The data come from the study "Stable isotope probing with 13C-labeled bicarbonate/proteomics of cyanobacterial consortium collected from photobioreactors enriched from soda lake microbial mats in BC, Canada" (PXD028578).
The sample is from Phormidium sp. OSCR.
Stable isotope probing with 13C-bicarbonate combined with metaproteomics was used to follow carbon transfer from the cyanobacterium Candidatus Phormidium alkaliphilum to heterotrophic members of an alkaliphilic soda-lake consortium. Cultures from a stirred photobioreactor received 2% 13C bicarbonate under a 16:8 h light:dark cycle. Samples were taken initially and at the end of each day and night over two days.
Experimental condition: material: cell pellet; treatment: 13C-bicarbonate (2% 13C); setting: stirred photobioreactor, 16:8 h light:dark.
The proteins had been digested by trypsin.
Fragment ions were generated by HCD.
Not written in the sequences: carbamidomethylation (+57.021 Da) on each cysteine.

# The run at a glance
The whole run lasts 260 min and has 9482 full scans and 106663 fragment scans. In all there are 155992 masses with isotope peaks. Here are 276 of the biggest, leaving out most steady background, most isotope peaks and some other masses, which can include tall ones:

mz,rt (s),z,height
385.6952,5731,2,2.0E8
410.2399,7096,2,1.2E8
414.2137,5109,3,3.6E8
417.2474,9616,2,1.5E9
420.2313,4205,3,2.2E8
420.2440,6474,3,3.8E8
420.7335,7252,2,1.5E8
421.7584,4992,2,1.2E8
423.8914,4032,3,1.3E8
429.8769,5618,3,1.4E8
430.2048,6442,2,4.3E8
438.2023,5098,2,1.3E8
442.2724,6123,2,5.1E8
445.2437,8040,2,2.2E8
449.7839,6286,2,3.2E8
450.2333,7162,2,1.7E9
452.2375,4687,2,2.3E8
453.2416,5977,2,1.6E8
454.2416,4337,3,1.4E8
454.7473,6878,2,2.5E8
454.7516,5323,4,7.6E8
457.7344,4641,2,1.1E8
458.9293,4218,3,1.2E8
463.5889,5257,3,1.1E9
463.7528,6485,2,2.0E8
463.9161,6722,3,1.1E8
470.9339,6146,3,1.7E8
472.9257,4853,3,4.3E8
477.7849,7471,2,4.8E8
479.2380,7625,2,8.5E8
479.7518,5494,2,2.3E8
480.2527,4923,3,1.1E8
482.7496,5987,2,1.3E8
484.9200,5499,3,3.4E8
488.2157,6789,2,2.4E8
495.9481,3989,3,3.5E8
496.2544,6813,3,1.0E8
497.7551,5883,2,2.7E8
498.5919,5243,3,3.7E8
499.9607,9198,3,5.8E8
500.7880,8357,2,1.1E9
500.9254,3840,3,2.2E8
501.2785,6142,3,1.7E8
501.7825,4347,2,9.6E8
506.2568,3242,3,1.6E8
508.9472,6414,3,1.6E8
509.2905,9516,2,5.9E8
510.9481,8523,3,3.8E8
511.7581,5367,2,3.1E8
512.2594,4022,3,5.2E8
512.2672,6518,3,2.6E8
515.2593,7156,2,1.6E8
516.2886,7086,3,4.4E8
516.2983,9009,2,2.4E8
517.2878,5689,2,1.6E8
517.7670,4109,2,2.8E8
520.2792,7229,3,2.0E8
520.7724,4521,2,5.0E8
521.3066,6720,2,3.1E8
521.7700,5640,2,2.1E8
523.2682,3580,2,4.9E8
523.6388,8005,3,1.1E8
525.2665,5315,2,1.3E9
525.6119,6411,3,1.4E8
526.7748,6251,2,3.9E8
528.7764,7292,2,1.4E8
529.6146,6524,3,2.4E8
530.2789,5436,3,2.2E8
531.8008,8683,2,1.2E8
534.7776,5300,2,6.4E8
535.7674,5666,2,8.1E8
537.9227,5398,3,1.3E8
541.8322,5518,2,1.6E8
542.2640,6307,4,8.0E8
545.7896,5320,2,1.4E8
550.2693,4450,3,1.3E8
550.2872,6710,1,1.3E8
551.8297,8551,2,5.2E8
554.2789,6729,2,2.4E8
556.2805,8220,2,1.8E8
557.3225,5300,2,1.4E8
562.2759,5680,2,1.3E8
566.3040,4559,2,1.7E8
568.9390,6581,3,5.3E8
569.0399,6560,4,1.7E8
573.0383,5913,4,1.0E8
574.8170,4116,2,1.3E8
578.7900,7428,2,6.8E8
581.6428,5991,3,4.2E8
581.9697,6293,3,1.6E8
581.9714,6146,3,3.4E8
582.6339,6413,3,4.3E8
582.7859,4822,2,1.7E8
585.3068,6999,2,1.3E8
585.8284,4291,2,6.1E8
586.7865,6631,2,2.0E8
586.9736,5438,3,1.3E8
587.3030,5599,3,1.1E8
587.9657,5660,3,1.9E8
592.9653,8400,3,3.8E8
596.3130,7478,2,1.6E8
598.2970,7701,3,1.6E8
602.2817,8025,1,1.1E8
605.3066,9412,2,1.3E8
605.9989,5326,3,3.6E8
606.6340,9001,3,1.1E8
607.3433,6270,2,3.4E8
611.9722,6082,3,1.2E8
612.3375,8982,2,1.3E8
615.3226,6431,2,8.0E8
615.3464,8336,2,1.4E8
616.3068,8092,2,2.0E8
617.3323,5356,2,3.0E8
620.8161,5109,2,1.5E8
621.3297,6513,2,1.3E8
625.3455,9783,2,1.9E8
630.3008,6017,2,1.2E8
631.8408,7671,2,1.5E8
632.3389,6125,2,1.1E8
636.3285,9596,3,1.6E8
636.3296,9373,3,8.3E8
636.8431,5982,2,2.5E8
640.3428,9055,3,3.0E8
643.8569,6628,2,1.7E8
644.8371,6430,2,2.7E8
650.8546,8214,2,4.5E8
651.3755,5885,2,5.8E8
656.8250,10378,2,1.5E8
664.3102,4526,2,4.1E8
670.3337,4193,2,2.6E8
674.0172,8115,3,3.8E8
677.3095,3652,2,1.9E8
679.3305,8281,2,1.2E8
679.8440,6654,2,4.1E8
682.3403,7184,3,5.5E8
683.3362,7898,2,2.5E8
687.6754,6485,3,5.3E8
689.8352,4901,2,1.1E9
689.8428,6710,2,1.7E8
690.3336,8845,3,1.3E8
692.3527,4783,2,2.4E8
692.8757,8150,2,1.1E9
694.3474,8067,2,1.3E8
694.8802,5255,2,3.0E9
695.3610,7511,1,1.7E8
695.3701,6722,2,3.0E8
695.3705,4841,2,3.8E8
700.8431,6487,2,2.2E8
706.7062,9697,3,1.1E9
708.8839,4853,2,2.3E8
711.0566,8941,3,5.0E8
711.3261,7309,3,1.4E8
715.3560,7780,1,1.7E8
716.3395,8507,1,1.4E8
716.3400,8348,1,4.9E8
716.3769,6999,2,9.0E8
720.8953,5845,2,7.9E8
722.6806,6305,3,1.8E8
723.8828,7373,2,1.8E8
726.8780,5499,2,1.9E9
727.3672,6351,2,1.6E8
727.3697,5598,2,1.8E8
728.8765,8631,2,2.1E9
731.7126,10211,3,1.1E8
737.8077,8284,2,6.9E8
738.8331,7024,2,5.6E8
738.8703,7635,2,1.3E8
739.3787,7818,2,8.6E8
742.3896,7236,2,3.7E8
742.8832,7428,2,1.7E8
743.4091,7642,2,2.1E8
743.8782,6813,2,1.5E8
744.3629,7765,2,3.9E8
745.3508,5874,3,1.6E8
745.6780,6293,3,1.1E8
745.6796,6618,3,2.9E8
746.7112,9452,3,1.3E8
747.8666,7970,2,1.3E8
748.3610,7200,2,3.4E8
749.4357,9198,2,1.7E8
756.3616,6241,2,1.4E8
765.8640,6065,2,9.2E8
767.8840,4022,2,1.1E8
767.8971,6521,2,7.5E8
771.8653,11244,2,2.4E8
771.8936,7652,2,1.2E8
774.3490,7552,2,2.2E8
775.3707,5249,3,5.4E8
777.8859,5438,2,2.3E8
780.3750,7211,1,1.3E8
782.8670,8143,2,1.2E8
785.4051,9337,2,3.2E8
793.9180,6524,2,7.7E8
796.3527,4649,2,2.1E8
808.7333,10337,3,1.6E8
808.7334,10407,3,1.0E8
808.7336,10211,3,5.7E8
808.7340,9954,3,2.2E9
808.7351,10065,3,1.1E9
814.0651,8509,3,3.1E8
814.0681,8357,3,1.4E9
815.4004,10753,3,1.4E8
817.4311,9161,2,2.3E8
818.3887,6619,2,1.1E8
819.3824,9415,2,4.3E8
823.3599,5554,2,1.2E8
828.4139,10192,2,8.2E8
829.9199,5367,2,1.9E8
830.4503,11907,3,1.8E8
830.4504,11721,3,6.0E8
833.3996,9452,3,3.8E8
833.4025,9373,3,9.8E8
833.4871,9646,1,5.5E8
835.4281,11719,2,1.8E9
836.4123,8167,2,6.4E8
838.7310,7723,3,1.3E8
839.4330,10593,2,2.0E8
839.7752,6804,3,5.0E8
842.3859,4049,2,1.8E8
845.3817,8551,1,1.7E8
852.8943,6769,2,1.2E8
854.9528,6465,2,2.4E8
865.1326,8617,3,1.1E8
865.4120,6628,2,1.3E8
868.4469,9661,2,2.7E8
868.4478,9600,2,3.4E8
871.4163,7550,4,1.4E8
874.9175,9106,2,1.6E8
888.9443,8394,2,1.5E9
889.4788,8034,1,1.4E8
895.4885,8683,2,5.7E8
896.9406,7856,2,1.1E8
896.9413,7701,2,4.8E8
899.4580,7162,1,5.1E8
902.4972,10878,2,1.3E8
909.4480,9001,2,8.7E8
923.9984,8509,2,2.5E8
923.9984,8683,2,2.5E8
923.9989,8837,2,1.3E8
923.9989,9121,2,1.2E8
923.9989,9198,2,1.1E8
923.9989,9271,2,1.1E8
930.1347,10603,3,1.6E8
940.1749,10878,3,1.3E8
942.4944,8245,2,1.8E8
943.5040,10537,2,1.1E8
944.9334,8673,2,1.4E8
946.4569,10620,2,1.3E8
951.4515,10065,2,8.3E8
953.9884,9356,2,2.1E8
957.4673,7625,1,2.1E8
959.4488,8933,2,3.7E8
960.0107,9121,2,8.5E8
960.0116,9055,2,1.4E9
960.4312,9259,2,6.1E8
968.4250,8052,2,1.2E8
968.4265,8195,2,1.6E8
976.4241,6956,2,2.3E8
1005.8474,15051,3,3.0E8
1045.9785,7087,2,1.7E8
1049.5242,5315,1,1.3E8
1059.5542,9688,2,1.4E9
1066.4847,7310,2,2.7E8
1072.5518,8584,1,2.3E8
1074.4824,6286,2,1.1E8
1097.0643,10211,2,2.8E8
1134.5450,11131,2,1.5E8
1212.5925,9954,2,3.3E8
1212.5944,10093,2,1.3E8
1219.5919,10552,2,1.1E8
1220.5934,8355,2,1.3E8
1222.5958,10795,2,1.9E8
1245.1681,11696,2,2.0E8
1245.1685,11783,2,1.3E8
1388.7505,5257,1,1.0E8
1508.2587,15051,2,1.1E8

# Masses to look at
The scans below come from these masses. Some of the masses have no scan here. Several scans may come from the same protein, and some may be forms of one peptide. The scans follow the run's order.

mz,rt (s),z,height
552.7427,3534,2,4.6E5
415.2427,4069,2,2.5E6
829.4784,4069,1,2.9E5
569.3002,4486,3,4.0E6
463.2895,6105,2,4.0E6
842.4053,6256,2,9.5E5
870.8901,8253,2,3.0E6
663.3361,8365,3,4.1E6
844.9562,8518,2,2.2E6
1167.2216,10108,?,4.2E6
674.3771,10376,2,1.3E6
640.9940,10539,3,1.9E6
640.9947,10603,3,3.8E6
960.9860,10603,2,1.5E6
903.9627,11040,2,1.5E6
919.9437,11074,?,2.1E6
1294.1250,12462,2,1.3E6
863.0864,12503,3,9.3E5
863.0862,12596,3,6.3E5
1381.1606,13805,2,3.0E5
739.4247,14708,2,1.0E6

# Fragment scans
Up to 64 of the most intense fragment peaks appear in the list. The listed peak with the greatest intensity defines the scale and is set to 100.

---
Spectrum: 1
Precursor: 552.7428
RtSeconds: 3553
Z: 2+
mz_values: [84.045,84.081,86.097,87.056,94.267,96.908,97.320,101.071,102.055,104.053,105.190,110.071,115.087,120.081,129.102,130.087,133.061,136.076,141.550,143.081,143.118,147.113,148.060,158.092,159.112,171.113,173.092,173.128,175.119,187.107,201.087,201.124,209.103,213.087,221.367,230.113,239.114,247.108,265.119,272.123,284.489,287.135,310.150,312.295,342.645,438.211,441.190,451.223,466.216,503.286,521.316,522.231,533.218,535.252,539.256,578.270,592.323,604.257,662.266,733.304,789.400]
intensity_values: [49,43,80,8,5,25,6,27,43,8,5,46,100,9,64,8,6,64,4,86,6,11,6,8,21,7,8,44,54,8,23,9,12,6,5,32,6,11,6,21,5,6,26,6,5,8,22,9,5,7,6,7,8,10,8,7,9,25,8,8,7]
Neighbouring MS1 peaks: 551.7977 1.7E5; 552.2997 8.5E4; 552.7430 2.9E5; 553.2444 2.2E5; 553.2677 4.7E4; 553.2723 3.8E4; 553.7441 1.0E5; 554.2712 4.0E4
Matches:
1. AAEYMTHAPN (very high, 99%)
From: Photosystem II CP43 reaction center protein (psbC, A0A1U7J348, Phormidium tenue)
Fragment assignments:
a2+: 115.087
b2+: 143.081
imm(Y): 136.076
imm(E-H2O): 84.045
imm(H): 110.071
imm(E): 102.055
y2+: 230.113
int(THA): 310.150
int(MTHA): 441.190
b3+: 272.123
imm(M): 104.053
y5+: 539.256
int(YMTH): 533.218
y4+: 438.211
imm(N): 87.056
y5-NH3+: 522.231
y1+: 133.061
y2-NH3+: 213.087

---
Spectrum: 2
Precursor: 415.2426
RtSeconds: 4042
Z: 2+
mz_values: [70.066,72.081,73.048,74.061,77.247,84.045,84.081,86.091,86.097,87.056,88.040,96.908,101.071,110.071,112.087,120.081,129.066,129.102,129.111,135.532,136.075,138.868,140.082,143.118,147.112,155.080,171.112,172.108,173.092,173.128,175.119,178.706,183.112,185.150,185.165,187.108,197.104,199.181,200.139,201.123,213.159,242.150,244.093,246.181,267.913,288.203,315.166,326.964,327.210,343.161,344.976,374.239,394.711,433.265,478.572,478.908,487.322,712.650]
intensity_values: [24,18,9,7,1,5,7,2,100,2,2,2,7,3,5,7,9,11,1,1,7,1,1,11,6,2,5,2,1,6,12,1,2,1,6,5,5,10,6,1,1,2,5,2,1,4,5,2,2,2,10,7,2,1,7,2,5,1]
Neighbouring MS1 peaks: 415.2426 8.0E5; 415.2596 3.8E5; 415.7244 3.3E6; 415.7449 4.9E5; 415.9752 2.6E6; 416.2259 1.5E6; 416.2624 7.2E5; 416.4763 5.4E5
Matches:
1. AGDVIGAVK (high, 95%)
From: Small ribosomal subunit protein uS5 (rpsE, A0A1U7J2I0, Phormidium tenue)
Fragment assignments:
imm(L/I): 86.097
imm(V): 72.081
int(IG-CO): 143.118
y1-H2O+: 129.102
b2+: 129.066
a2+: 101.071
imm(K-NH3): 84.081
y4+: 374.239
int(VI-CO): 185.165
y1+: 147.112
b3+: 244.093
y5+: 487.322
int(IG): 171.112
a4+: 315.166
int(IGA): 242.150
y2+: 246.181
imm(D): 88.040
b4+: 343.161
int(VI): 213.159

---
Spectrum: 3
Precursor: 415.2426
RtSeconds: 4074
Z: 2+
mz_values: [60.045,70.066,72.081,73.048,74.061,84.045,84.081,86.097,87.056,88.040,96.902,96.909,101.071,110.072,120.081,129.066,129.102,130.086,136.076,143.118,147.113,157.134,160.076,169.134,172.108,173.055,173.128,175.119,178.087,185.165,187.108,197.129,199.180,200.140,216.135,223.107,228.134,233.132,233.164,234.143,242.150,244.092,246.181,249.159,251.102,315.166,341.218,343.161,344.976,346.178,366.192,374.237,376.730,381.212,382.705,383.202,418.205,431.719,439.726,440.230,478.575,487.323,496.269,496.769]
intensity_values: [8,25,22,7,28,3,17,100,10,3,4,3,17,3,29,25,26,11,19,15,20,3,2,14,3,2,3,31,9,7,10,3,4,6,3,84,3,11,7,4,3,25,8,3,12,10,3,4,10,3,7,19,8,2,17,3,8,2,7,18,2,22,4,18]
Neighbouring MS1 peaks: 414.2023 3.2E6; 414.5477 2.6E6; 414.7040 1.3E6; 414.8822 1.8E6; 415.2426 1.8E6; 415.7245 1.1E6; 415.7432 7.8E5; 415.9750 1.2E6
The same precursor as scan 2. Shared peaks include that scan's b2+, b3+, b4+, y1+, y2+, y4+ and y5+.
Matches:
1. AGDVIGAVK (high, 95%)
From: Small ribosomal subunit protein uS5 (rpsE, A0A1U7J2I0, Phormidium tenue)
Fragment assignments:
imm(L/I): 86.097
y1-H2O+: 129.102
b2+: 129.066
b3+: 244.092
y5+: 487.323
imm(V): 72.081
y1+: 147.113
y4+: 374.237
imm(K-NH3): 84.081
a2+: 101.071
y1-NH3+: 130.086
a4+: 315.166
y2+: 246.181
b4+: 343.161
int(IGA): 242.150
int(VIGA): 341.218
int(GAV): 228.134
imm(D): 88.040

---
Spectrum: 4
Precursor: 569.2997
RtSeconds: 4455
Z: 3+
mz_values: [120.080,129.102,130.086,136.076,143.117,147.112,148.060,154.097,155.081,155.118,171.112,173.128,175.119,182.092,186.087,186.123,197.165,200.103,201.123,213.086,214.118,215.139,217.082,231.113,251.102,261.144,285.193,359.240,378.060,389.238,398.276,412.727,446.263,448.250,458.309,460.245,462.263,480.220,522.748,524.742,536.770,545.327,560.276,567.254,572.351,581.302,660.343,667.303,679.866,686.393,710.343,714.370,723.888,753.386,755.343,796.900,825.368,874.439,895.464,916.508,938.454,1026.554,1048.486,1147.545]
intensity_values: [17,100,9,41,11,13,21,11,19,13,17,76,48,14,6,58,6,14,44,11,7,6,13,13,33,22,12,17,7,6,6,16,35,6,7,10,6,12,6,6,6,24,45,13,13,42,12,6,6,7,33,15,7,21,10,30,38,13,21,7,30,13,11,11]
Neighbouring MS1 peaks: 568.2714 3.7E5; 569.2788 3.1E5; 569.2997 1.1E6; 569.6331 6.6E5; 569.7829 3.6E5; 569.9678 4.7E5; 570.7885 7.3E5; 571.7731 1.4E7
Matches:
1. LSGGDHLHSGTVVGKLE (very high, 99%)
Fragment assignments:
a2+: 173.128
b2+: 201.123
y4+: 446.263
y16++: 796.900
y5+: 545.327
y2+: 261.144
y1+: 148.060
y15++: 753.386
b15-H2O++: 714.370
b6+: 567.254
y10+: 1026.554
int(VGK): 285.193
b11-H2O++: 522.748
int(VGKL): 398.276
y3+: 389.238

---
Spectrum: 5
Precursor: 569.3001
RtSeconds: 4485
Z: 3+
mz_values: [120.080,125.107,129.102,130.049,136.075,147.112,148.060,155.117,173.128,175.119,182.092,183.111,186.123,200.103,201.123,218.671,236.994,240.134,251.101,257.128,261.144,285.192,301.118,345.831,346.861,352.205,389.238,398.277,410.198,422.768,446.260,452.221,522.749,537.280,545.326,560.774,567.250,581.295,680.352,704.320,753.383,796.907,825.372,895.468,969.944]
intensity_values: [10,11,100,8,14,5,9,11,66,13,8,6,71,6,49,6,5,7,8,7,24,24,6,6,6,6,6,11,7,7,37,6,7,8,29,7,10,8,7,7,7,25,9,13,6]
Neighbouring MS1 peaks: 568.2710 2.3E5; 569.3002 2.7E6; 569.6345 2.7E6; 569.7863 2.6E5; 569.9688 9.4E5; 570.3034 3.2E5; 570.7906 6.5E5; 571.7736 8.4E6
The same precursor as scan 4. Shared peaks include that scan's b6+, y1+, y2+, y3+, y4+, y5+, y15++ and y16++.
Matches:
1. LSGGDHLHSGTVVGKLE (very high, 99%)
Fragment assignments:
int(GK): 186.123
a2+: 173.128
b2+: 201.123
y4+: 446.260
y5+: 545.326
y16++: 796.907
y2+: 261.144
int(VGK): 285.192
int(VGKL): 398.277
b6+: 567.250
y1+: 148.060
y1-H2O+: 130.049
b3-H2O+: 240.134
b11-H2O++: 522.749
y15++: 753.383
y3+: 389.238
b2-H2O+: 183.111

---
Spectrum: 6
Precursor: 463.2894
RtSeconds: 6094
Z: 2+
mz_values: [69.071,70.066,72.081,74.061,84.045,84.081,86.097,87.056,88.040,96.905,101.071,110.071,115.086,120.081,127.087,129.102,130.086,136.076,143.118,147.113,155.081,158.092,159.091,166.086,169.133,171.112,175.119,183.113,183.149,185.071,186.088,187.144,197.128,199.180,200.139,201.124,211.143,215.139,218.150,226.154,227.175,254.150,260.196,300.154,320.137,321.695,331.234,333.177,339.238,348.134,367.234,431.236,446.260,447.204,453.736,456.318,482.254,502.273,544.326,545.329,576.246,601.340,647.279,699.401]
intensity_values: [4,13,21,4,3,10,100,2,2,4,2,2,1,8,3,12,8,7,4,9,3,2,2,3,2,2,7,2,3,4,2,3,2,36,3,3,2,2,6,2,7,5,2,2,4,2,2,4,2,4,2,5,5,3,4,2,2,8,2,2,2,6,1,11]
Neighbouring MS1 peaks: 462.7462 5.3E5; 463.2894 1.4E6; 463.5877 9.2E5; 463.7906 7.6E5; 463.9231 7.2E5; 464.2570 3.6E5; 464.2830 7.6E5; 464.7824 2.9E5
Matches:
1. IIGPVIDAK (very high, 99%)
Fragment assignments:
imm(L/I): 86.097
a2+: 199.180
imm(V): 72.081
imm(P): 70.066
y1-H2O+: 129.102
y7+: 699.401
imm(K-NH3): 84.081
y1+: 147.113
y1-NH3+: 130.086
b2+: 227.175
y2+: 218.150
y4+: 446.260
int(GPV): 254.150
int(IG-CO): 143.118
y3+: 333.177
int(GP): 155.081
y2-NH3+: 201.124
int(GP-CO): 127.087
y2-H2O+: 200.139
int(IG): 171.112
int(PV): 197.128
int(PV-CO): 169.133
y6++: 321.695
imm(D): 88.040
y5+: 545.329
int(IGPV): 367.234
int(IDA): 300.154

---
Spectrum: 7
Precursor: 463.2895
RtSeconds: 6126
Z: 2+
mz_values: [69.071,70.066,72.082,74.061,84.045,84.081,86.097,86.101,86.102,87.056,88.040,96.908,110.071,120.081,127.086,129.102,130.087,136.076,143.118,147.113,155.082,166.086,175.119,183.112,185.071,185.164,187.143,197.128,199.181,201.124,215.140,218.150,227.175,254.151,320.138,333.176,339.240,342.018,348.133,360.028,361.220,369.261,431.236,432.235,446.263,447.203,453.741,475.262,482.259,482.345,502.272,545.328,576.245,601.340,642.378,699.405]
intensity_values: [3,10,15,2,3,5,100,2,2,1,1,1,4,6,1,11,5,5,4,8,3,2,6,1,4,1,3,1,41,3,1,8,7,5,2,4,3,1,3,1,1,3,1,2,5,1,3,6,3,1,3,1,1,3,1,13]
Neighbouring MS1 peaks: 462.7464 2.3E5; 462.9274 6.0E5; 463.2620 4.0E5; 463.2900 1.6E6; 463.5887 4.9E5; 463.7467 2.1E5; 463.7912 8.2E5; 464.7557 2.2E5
The same precursor as scan 6. The peaks in common include scan 6's b2+, y1+, y2+, y3+, y4+, y5+ and y7+.
Matches:
1. IIGPVIDAK (very high, 99%)
Fragment assignments:
imm(L/I): 86.097
a2+: 199.181
imm(V): 72.082
y7+: 699.405
y1-H2O+: 129.102
imm(P): 70.066
y2+: 218.150
y1+: 147.113
b2+: 227.175
y1-NH3+: 130.087
int(GPV): 254.151
y4+: 446.263
imm(K-NH3): 84.081
y3+: 333.176
y2-NH3+: 201.124
int(GP): 155.082
imm(D): 88.040
int(GP-CO): 127.086
y6+: 642.378
int(PV): 197.128
y5+: 545.328

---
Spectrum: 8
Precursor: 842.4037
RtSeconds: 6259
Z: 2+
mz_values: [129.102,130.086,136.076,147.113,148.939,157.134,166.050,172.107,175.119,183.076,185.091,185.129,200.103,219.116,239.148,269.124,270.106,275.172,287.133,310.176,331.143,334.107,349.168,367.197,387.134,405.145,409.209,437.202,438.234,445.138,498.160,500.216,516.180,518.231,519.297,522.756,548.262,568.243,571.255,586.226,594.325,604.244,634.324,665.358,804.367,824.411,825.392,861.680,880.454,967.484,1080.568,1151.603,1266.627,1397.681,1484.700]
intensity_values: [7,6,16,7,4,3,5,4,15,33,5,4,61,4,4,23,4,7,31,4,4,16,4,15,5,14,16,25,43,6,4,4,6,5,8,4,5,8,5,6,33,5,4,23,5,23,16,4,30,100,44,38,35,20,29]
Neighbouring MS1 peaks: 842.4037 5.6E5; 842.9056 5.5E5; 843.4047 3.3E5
Matches:
1. AQSMDALSSQAGVAGYK (very high, 99%)
Fragment assignments:
y10+: 967.484
b2+: 200.103
y11+: 1080.568
y4+: 438.234
y12+: 1151.603
y13+: 1266.627
b2-NH3+: 183.076
y6+: 594.325
b3+: 287.133
y9+: 880.454
y15+: 1484.700
y7+: 665.358
b3-H2O+: 269.124
y14+: 1397.681
imm(Y): 136.076
int(SMD): 334.107
y3+: 367.197
int(SMDA): 405.145
y1+: 147.113
y1-H2O+: 129.102
b5-NH3+: 516.180
y1-NH3+: 130.086
b6-H2O+: 586.226
b6+: 604.244
b3-NH3+: 270.106
int(AL): 185.129
y2+: 310.176
a2+: 172.107
int(AL-CO): 157.134

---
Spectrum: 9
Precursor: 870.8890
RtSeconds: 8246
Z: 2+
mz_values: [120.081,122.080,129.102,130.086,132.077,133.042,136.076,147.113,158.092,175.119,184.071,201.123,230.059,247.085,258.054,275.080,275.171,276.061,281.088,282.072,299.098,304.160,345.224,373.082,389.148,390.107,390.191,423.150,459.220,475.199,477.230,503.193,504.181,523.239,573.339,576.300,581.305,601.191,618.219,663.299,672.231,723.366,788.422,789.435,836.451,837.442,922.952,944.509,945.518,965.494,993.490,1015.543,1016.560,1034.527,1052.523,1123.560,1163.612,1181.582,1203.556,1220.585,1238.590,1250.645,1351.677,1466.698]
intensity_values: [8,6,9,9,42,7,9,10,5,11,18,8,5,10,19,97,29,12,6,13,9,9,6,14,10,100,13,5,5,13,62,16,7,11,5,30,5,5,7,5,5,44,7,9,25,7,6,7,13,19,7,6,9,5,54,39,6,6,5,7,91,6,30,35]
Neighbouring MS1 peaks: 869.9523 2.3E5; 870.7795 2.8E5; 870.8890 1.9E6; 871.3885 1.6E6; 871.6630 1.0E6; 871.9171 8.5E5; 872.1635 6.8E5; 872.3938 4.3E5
Matches:
1. NCDIDASEIFVSDGAK (very high, 99%)
Fragment assignments:
b3+: 390.107
b2+: 275.080
y12+: 1238.590
y5+: 477.230
y10+: 1052.523
y7+: 723.366
y11+: 1123.560
y14+: 1466.698
y13+: 1351.677
y6+: 576.300
y3+: 275.171
y8+: 836.451
y9+: 965.494
b2-NH3+: 258.054
b4+: 503.193
b3-NH3+: 373.082
a4+: 475.199
int(CDI): 389.148
a2+: 247.085
y1+: 147.113
y1-H2O+: 129.102
y1-NH3+: 130.086
imm(F): 120.081
y2-NH3+: 201.123
b5+: 618.219
y12-H2O+: 1220.585
imm(C(cam)): 133.042
b5-NH3+: 601.191
y5-H2O+: 459.220
b6-NH3+: 672.231

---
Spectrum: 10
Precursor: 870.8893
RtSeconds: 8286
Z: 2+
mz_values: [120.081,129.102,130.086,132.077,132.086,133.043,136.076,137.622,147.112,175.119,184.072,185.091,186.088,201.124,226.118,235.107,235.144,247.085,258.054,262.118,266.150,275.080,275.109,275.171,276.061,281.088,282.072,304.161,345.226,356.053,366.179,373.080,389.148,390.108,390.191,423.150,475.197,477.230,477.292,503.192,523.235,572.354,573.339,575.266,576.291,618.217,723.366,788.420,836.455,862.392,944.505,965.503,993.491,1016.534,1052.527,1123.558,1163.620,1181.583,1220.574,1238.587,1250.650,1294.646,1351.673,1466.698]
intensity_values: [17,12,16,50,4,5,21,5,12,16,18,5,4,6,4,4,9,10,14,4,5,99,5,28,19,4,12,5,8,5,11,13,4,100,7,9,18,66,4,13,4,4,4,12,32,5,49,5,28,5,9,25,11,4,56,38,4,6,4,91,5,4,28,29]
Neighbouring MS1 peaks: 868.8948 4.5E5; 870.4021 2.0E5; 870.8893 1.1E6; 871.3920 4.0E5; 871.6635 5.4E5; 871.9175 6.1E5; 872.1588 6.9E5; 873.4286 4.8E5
The same precursor as scan 9. Recurring here: that scan's y6+, y7+, y8+, y10+, y11+, y12+, y13+ and y14+.
Matches:
1. NCDIDASEIFVSDGAK (very high, 99%)
Fragment assignments:
b3+: 390.108
b2+: 275.080
y12+: 1238.587
y5+: 477.230
y10+: 1052.527
y7+: 723.366
y11+: 1123.558
y6+: 576.291
y14+: 1466.698
y13+: 1351.673
y3+: 275.171
y8+: 836.455
a4+: 475.197
imm(F): 120.081
y1-NH3+: 130.086
b2-NH3+: 258.054
b4+: 503.192
b3-NH3+: 373.080
y1-H2O+: 129.102
y1+: 147.112
a2+: 247.085
y2-NH3+: 201.124
imm(C(cam)): 133.043
b5+: 618.217
int(CDI): 389.148
y12-H2O+: 1220.574

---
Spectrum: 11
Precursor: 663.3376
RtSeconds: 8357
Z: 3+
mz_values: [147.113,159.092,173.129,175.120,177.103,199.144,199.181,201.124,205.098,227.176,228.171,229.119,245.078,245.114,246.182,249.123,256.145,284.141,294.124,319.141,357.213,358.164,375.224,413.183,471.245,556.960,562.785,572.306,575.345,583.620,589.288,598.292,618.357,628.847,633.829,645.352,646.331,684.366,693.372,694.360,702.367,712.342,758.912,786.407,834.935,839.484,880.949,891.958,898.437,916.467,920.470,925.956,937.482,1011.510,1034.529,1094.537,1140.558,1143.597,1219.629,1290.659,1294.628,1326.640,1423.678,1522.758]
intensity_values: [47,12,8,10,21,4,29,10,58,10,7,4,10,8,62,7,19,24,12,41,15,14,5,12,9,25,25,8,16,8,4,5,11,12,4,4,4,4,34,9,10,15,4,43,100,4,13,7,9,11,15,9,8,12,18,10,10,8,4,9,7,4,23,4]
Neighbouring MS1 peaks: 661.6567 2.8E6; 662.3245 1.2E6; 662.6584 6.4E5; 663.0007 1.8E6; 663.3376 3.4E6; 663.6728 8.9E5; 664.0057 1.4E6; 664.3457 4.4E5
Matches:
1. FGNPWEIARPEDTVEVK with an M+1 precursor (very high, 99%)
Fragment assignments:
y14++: 834.935
y2+: 246.182
b2+: 205.098
y1+: 147.113
y13++: 786.407
b3+: 319.141
y12++: 693.372
y14+++: 556.960
int(PW): 284.141
a2+: 177.103
int(PW-CO): 256.145
y5+: 575.345
y16++: 920.470
y3-H2O+: 357.213
imm(W): 159.092
int(PWE): 413.183
y11++: 628.847
y8+: 916.467
int(ED): 245.078
int(TV): 201.124
y10++: 572.306
int(TV-CO): 173.129
y10+: 1143.597
y15++: 891.958
y2-H2O+: 228.171
y3+: 375.224
int(VE): 229.119
y12-H2O++: 684.366

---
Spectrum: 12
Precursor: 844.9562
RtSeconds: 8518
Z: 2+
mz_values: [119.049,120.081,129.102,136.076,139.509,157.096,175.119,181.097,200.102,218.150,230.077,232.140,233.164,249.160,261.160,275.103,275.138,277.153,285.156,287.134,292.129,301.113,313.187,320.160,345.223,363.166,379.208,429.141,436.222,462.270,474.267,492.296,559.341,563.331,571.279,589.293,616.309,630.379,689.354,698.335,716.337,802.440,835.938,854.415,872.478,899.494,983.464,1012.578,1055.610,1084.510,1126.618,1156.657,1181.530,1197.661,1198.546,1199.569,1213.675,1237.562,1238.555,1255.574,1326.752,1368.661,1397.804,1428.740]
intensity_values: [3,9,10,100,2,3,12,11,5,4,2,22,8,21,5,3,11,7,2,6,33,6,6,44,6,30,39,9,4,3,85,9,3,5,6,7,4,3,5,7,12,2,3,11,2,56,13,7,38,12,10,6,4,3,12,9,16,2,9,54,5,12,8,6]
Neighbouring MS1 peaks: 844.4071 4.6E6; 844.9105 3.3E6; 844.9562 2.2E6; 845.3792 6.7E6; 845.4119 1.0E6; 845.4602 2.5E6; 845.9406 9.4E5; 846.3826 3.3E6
Matches:
1. LFSGSANLPLSQEVAR (very high, 99%)
Fragment assignments:
y4+: 474.267
y8+: 899.494
int(FSG): 292.129
y1+: 175.119
y10+: 1126.618
imm(F): 120.081
a2+: 233.164
y9+: 1012.578
y14+: 1428.740
y3+: 345.223
y6+: 689.354
b2+: 261.160
y11+: 1197.661
p-H2O++: 835.938
y7+: 802.440

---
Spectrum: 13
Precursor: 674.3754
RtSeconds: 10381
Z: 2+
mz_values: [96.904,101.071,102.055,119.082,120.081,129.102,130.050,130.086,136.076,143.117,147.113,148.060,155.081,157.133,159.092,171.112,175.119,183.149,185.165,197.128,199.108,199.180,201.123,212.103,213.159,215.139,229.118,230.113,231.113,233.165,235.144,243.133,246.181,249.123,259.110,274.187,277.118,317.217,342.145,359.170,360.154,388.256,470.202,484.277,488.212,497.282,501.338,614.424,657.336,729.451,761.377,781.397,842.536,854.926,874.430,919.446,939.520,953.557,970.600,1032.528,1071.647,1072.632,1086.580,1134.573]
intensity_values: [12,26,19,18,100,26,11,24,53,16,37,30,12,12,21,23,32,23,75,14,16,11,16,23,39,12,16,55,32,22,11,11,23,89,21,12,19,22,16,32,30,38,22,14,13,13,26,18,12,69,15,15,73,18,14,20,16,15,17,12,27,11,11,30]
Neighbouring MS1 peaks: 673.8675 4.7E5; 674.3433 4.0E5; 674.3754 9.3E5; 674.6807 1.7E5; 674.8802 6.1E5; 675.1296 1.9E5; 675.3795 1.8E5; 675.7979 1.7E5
Matches:
1. EFTQLDIIAAVK (high, 90%)
Fragment assignments:
imm(F): 120.081
a2+: 249.123
y8+: 842.536
y7+: 729.451
int(TQ): 230.113
y4+: 388.256
y1+: 147.113
b3-H2O+: 360.154
y10+: 1071.647
y1-H2O+: 129.102
y5+: 501.338
imm(Q): 101.071
y1-NH3+: 130.086
y2+: 246.181
int(AV): 171.112
int(TQ-H2O): 212.103
y3+: 317.217
b2-H2O+: 259.110
b2+: 277.118
a1+: 102.055
y6+: 614.424
y9+: 970.600
int(AV-CO): 143.117
int(LD): 229.118
int(LD-CO): 201.123
y9-NH3+: 953.557
b4-H2O+: 488.212

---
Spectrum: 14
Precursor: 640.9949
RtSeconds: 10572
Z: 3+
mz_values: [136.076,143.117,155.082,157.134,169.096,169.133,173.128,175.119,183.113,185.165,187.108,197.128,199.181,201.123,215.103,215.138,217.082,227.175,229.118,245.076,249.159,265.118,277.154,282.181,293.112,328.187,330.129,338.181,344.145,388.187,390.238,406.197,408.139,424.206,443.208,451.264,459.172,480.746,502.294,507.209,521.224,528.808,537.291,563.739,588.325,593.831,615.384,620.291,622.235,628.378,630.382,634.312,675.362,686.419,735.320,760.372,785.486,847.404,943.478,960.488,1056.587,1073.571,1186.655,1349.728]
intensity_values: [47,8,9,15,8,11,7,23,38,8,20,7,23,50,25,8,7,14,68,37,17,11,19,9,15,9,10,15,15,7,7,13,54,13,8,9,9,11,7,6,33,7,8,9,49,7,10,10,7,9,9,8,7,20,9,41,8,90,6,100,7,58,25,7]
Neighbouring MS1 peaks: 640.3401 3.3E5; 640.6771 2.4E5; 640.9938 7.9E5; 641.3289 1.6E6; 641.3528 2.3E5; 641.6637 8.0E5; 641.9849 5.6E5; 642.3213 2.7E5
Matches:
1. LDVDEYLILSGDHLYR (very high, 99%)
Fragment assignments:
y8+: 960.488
y7+: 847.404
b2+: 229.118
y9+: 1073.571
int(DEY): 408.139
a2+: 201.123
y4+: 588.325
imm(Y): 136.076
y6+: 760.372
int(DE): 245.076
int(DEYL): 521.224
int(DV): 215.103
y10+: 1186.655
y1+: 175.119
int(LI-CO): 199.181
int(DV-CO): 187.108
int(YL): 277.154
int(YL-CO): 249.159
int(EY): 293.112
y2+: 338.181
int(VDE): 344.145
int(LI): 227.175
int(EYL): 406.197
y7++: 424.206
y8++: 480.746
int(EY-CO): 265.118
int(DVD): 330.129
b6+: 735.320
int(DVDE): 459.172
y3+: 451.264
b3+: 328.187
y9++: 537.291
b4+: 443.208
y10++: 593.831
int(DE-CO): 217.082
y11+: 1349.728
y11++: 675.362
int(YLI): 390.238
int(EYL-H2O): 388.187
b8-H2O+: 943.478
int(VDEY): 507.209

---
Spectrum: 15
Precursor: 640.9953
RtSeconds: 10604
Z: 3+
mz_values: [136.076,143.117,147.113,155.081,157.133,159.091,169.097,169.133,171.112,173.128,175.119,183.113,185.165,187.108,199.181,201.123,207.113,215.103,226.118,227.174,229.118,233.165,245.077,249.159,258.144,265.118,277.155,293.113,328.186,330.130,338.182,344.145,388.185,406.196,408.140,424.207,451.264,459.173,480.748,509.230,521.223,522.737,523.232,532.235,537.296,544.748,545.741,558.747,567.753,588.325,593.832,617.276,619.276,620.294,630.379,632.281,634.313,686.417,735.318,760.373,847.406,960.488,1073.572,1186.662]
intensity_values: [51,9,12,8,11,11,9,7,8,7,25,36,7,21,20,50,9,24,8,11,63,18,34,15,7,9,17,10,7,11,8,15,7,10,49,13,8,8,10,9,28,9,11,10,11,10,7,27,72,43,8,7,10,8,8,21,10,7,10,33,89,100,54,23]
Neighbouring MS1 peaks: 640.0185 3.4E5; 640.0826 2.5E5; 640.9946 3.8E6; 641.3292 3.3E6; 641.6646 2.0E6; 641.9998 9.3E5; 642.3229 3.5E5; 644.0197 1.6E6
The same precursor as scan 14. Shared peaks include scan 14's y7+, y7++, y8+, y8++, y9+, y9++, y10+ and y10++.
Matches:
1. LDVDEYLILSGDHLYR (very high, 99%)
Fragment assignments:
y8+: 960.488
y7+: 847.406
b2+: 229.118
y9+: 1073.572
imm(Y): 136.076
a2+: 201.123
int(DEY): 408.140
y4+: 588.325
int(DE): 245.077
y6+: 760.373
int(DEYL): 521.223
y1+: 175.119
int(DV): 215.103
y10+: 1186.662
int(DV-CO): 187.108
int(LI-CO): 199.181
int(YL): 277.155
int(VDE): 344.145
int(YL-CO): 249.159
y7++: 424.207
int(LI): 227.174
y9++: 537.296
int(DVD): 330.130
int(EY): 293.113
b6+: 735.318
y8++: 480.748
int(EYL): 406.196
int(EY-CO): 265.118
int(DVDE): 459.173
y2+: 338.182
y10++: 593.832
y3+: 451.264
b3+: 328.186
int(EYL-H2O): 388.185
int(LSG): 258.144

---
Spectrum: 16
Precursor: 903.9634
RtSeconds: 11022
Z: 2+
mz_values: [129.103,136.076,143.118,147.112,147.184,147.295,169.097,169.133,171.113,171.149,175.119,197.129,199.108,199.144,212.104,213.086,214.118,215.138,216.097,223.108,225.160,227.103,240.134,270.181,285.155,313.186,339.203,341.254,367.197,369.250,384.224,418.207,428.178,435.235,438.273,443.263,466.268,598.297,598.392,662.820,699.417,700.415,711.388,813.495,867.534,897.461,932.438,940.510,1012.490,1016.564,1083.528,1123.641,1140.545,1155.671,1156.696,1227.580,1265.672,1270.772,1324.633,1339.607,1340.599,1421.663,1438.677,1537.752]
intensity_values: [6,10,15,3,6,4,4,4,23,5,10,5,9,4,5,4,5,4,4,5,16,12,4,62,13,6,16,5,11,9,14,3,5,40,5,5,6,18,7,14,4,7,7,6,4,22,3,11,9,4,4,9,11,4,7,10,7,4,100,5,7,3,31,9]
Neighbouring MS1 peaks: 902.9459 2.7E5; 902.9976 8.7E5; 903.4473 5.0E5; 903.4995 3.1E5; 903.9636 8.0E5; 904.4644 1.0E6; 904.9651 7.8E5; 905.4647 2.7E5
Matches:
1. GLVVNPSGADWLYPYR (very high, 99%)
Fragment assignments:
y11+: 1324.633
b3+: 270.181
y3+: 435.235
y12+: 1438.677
b2+: 171.113
y6+: 897.461
y4+: 598.297
a2+: 143.118
y11++: 662.820
y9+: 1140.545
imm(Y): 136.076
y1+: 175.119
y10+: 1227.580
y13+: 1537.752
b4+: 369.250
y7+: 1012.490
y5+: 711.388
int(VVN): 313.186
b5-NH3+: 466.268
a4+: 341.254
int(VV-CO): 171.149
int(VN): 214.118
int(PSGAD): 428.178
int(NP): 212.104
y8+: 1083.528
int(SGA): 216.097
int(VV): 199.144
y3-NH3+: 418.207

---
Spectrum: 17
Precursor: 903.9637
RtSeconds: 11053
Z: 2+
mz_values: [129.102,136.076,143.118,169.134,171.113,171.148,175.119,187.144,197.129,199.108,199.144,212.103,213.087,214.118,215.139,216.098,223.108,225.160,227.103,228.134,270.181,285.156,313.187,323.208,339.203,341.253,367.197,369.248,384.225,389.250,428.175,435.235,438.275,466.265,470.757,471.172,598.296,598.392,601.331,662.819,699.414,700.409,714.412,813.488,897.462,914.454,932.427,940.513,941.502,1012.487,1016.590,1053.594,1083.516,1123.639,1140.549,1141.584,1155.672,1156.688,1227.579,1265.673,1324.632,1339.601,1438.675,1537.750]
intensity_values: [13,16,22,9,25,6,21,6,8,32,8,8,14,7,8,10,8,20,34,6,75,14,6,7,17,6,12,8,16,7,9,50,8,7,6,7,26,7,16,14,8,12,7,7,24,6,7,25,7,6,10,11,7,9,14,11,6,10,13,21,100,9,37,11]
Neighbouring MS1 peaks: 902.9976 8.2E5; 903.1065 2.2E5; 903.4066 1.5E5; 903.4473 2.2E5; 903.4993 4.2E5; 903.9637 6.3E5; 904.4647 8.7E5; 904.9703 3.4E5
Same precursor as scan 16. Shared peaks include scan 16's y7+, y8+, y9+, y10+, y11+, y11++, y12+ and y13+.
Matches:
1. GLVVNPSGADWLYPYR (very high, 99%)
Fragment assignments:
y11+: 1324.632
b3+: 270.181
y3+: 435.235
y12+: 1438.675
y4+: 598.296
b2+: 171.113
y6+: 897.462
a2+: 143.118
y1+: 175.119
imm(Y): 136.076
y11++: 662.819
y9+: 1140.549
y10+: 1227.579
y13+: 1537.750
int(SGA): 216.098
int(PSGAD): 428.175
b4+: 369.248
int(VV): 199.144
int(NP): 212.103
int(VN): 214.118
y8+: 1083.516
b5-NH3+: 466.265
y7+: 1012.487
int(VV-CO): 171.148
int(VVN): 313.187
a4+: 341.253

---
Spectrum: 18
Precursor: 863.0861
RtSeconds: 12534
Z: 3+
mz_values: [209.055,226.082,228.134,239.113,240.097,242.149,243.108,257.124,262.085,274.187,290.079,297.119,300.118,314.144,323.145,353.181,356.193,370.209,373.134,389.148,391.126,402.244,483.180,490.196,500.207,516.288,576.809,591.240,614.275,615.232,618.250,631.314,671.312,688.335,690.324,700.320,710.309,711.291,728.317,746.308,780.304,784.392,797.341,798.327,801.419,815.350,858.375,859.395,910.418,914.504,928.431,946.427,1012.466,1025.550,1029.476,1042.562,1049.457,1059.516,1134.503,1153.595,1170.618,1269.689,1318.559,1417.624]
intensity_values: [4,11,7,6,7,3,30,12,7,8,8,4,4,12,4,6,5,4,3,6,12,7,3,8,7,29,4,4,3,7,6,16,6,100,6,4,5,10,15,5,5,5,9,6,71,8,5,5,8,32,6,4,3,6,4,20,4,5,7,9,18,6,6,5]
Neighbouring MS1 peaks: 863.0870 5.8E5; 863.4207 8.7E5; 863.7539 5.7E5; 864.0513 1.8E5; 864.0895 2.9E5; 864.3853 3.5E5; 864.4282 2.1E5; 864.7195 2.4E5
Matches: unknown

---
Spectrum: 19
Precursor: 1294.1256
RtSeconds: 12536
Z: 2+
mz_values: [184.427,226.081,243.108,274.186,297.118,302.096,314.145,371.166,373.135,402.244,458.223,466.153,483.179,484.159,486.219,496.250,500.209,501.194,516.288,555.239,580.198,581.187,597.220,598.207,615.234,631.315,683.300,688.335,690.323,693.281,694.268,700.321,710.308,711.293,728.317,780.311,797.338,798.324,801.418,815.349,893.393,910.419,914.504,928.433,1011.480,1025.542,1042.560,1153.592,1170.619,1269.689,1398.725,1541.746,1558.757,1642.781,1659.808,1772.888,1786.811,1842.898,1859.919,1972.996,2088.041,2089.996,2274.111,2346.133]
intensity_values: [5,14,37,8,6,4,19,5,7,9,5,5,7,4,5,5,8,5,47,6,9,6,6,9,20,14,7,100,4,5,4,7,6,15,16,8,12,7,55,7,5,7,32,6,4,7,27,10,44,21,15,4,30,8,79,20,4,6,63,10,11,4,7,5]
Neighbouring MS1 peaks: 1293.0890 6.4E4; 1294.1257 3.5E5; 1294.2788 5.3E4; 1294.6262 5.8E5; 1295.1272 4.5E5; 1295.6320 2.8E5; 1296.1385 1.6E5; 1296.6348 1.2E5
Matches: no reliable match

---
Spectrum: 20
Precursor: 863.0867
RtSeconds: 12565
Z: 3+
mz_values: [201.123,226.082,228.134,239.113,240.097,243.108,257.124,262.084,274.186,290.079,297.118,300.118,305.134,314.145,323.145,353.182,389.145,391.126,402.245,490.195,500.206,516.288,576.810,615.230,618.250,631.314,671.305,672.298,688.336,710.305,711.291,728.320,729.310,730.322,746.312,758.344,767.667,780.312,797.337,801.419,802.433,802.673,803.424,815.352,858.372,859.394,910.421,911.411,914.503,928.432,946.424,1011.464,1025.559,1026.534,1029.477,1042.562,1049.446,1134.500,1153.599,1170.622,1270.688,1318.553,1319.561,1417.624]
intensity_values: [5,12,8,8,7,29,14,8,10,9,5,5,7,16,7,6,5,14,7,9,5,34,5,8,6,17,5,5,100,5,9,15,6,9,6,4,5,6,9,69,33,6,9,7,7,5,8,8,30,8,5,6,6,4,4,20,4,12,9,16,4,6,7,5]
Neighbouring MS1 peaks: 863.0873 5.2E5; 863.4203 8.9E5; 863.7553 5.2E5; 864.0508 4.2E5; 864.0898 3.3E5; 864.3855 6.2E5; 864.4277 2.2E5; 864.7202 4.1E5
Matches: none found

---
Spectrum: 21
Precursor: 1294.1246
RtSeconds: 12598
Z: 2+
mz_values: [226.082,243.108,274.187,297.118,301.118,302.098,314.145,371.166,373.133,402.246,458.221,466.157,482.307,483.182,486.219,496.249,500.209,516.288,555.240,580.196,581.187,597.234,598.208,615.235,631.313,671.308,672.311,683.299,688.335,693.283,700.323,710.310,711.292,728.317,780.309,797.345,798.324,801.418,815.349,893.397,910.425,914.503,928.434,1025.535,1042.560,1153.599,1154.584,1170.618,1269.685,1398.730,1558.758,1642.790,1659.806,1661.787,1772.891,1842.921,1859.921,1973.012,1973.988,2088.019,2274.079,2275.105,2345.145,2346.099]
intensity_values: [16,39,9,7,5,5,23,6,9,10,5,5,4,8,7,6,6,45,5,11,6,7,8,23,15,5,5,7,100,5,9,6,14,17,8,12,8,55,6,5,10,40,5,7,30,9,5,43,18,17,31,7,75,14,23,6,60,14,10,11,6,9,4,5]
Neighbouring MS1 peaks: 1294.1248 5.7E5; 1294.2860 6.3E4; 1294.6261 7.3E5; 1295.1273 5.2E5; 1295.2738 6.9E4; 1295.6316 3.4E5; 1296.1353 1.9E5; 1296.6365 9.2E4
Matches: not identified

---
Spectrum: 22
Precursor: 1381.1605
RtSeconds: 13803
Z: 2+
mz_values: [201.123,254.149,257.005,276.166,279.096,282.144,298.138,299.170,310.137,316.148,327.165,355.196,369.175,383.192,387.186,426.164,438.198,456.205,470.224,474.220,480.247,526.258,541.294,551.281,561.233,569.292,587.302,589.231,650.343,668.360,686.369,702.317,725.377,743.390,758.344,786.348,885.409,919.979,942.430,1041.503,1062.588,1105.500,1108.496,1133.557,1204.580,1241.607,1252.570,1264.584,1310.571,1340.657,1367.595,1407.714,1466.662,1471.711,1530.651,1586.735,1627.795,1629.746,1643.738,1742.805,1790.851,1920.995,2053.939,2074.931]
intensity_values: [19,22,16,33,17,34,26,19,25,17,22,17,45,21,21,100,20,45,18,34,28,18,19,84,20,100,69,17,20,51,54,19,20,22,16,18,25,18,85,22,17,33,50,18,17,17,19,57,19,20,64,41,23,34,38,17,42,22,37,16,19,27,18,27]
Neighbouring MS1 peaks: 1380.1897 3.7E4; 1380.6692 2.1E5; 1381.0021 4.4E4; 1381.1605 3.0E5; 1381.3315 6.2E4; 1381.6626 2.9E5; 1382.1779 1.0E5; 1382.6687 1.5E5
Matches: not identified

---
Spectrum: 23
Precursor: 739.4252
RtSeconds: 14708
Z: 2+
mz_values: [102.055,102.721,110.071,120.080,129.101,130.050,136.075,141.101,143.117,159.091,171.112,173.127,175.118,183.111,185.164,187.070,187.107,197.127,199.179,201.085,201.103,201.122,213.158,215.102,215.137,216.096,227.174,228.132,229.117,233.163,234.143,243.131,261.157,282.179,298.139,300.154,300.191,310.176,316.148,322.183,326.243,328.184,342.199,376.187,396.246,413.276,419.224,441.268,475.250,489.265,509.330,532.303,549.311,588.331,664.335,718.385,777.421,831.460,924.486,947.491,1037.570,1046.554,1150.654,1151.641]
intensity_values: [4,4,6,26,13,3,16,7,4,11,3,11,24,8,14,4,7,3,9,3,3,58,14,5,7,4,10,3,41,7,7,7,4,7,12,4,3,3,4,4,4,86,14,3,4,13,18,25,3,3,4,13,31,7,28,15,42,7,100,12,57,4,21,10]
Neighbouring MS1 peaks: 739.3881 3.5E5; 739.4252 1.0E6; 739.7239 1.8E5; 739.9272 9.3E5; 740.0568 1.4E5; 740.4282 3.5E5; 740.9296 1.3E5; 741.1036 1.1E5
Matches:
1. LDVLLFIDNIFR (very high, 99%)
Fragment assignments:
y7+: 924.486
b3+: 328.184
a2+: 201.122
y8+: 1037.570
y6+: 777.421
b2+: 229.117
y4+: 549.311
y5+: 664.335
imm(F): 120.080
b4+: 441.268
y1+: 175.118
y9+: 1150.654
int(VL-CO): 185.164
int(VL): 213.158
a4+: 413.276
int(LL): 227.174
int(LL-CO): 199.179
int(LF-CO): 233.163
int(DV-CO): 187.107
int(DV): 215.102
int(LF): 261.157
int(VLL): 326.243
y2+: 322.183
a3+: 300.191
int(NI): 228.132
int(LFID): 489.265
b3-H2O+: 310.176
int(FID): 376.187

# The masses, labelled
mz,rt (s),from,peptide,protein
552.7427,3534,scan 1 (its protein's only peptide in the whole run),AAEYMTHAPN,psbC (rests on one peptide)
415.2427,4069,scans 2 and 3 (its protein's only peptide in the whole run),AGDVIGAVK,rpsE (rests on one peptide)
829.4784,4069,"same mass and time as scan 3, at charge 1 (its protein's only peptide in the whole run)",AGDVIGAVK,rpsE (rests on one peptide)
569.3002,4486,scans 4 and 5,LSGGDHLHSGTVVGKLE,-
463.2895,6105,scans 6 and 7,IIGPVIDAK,-
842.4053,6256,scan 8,AQSMDALSSQAGVAGYK,-
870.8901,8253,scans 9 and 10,NCDIDASEIFVSDGAK,-
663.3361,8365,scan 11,FGNPWEIARPEDTVEVK with an M+1 precursor,-
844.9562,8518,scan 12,LFSGSANLPLSQEVAR,-
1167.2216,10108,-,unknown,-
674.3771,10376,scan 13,EFTQLDIIAAVK,-
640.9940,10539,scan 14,LDVDEYLILSGDHLYR,-
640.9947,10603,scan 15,LDVDEYLILSGDHLYR,-
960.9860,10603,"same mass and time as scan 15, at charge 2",LDVDEYLILSGDHLYR,-
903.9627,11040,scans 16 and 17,GLVVNPSGADWLYPYR,-
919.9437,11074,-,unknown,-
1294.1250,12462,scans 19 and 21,unknown,-
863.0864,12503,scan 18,unknown,-
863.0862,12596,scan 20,unknown,-
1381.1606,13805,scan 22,unknown,-
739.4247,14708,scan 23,LDVLLFIDNIFR,-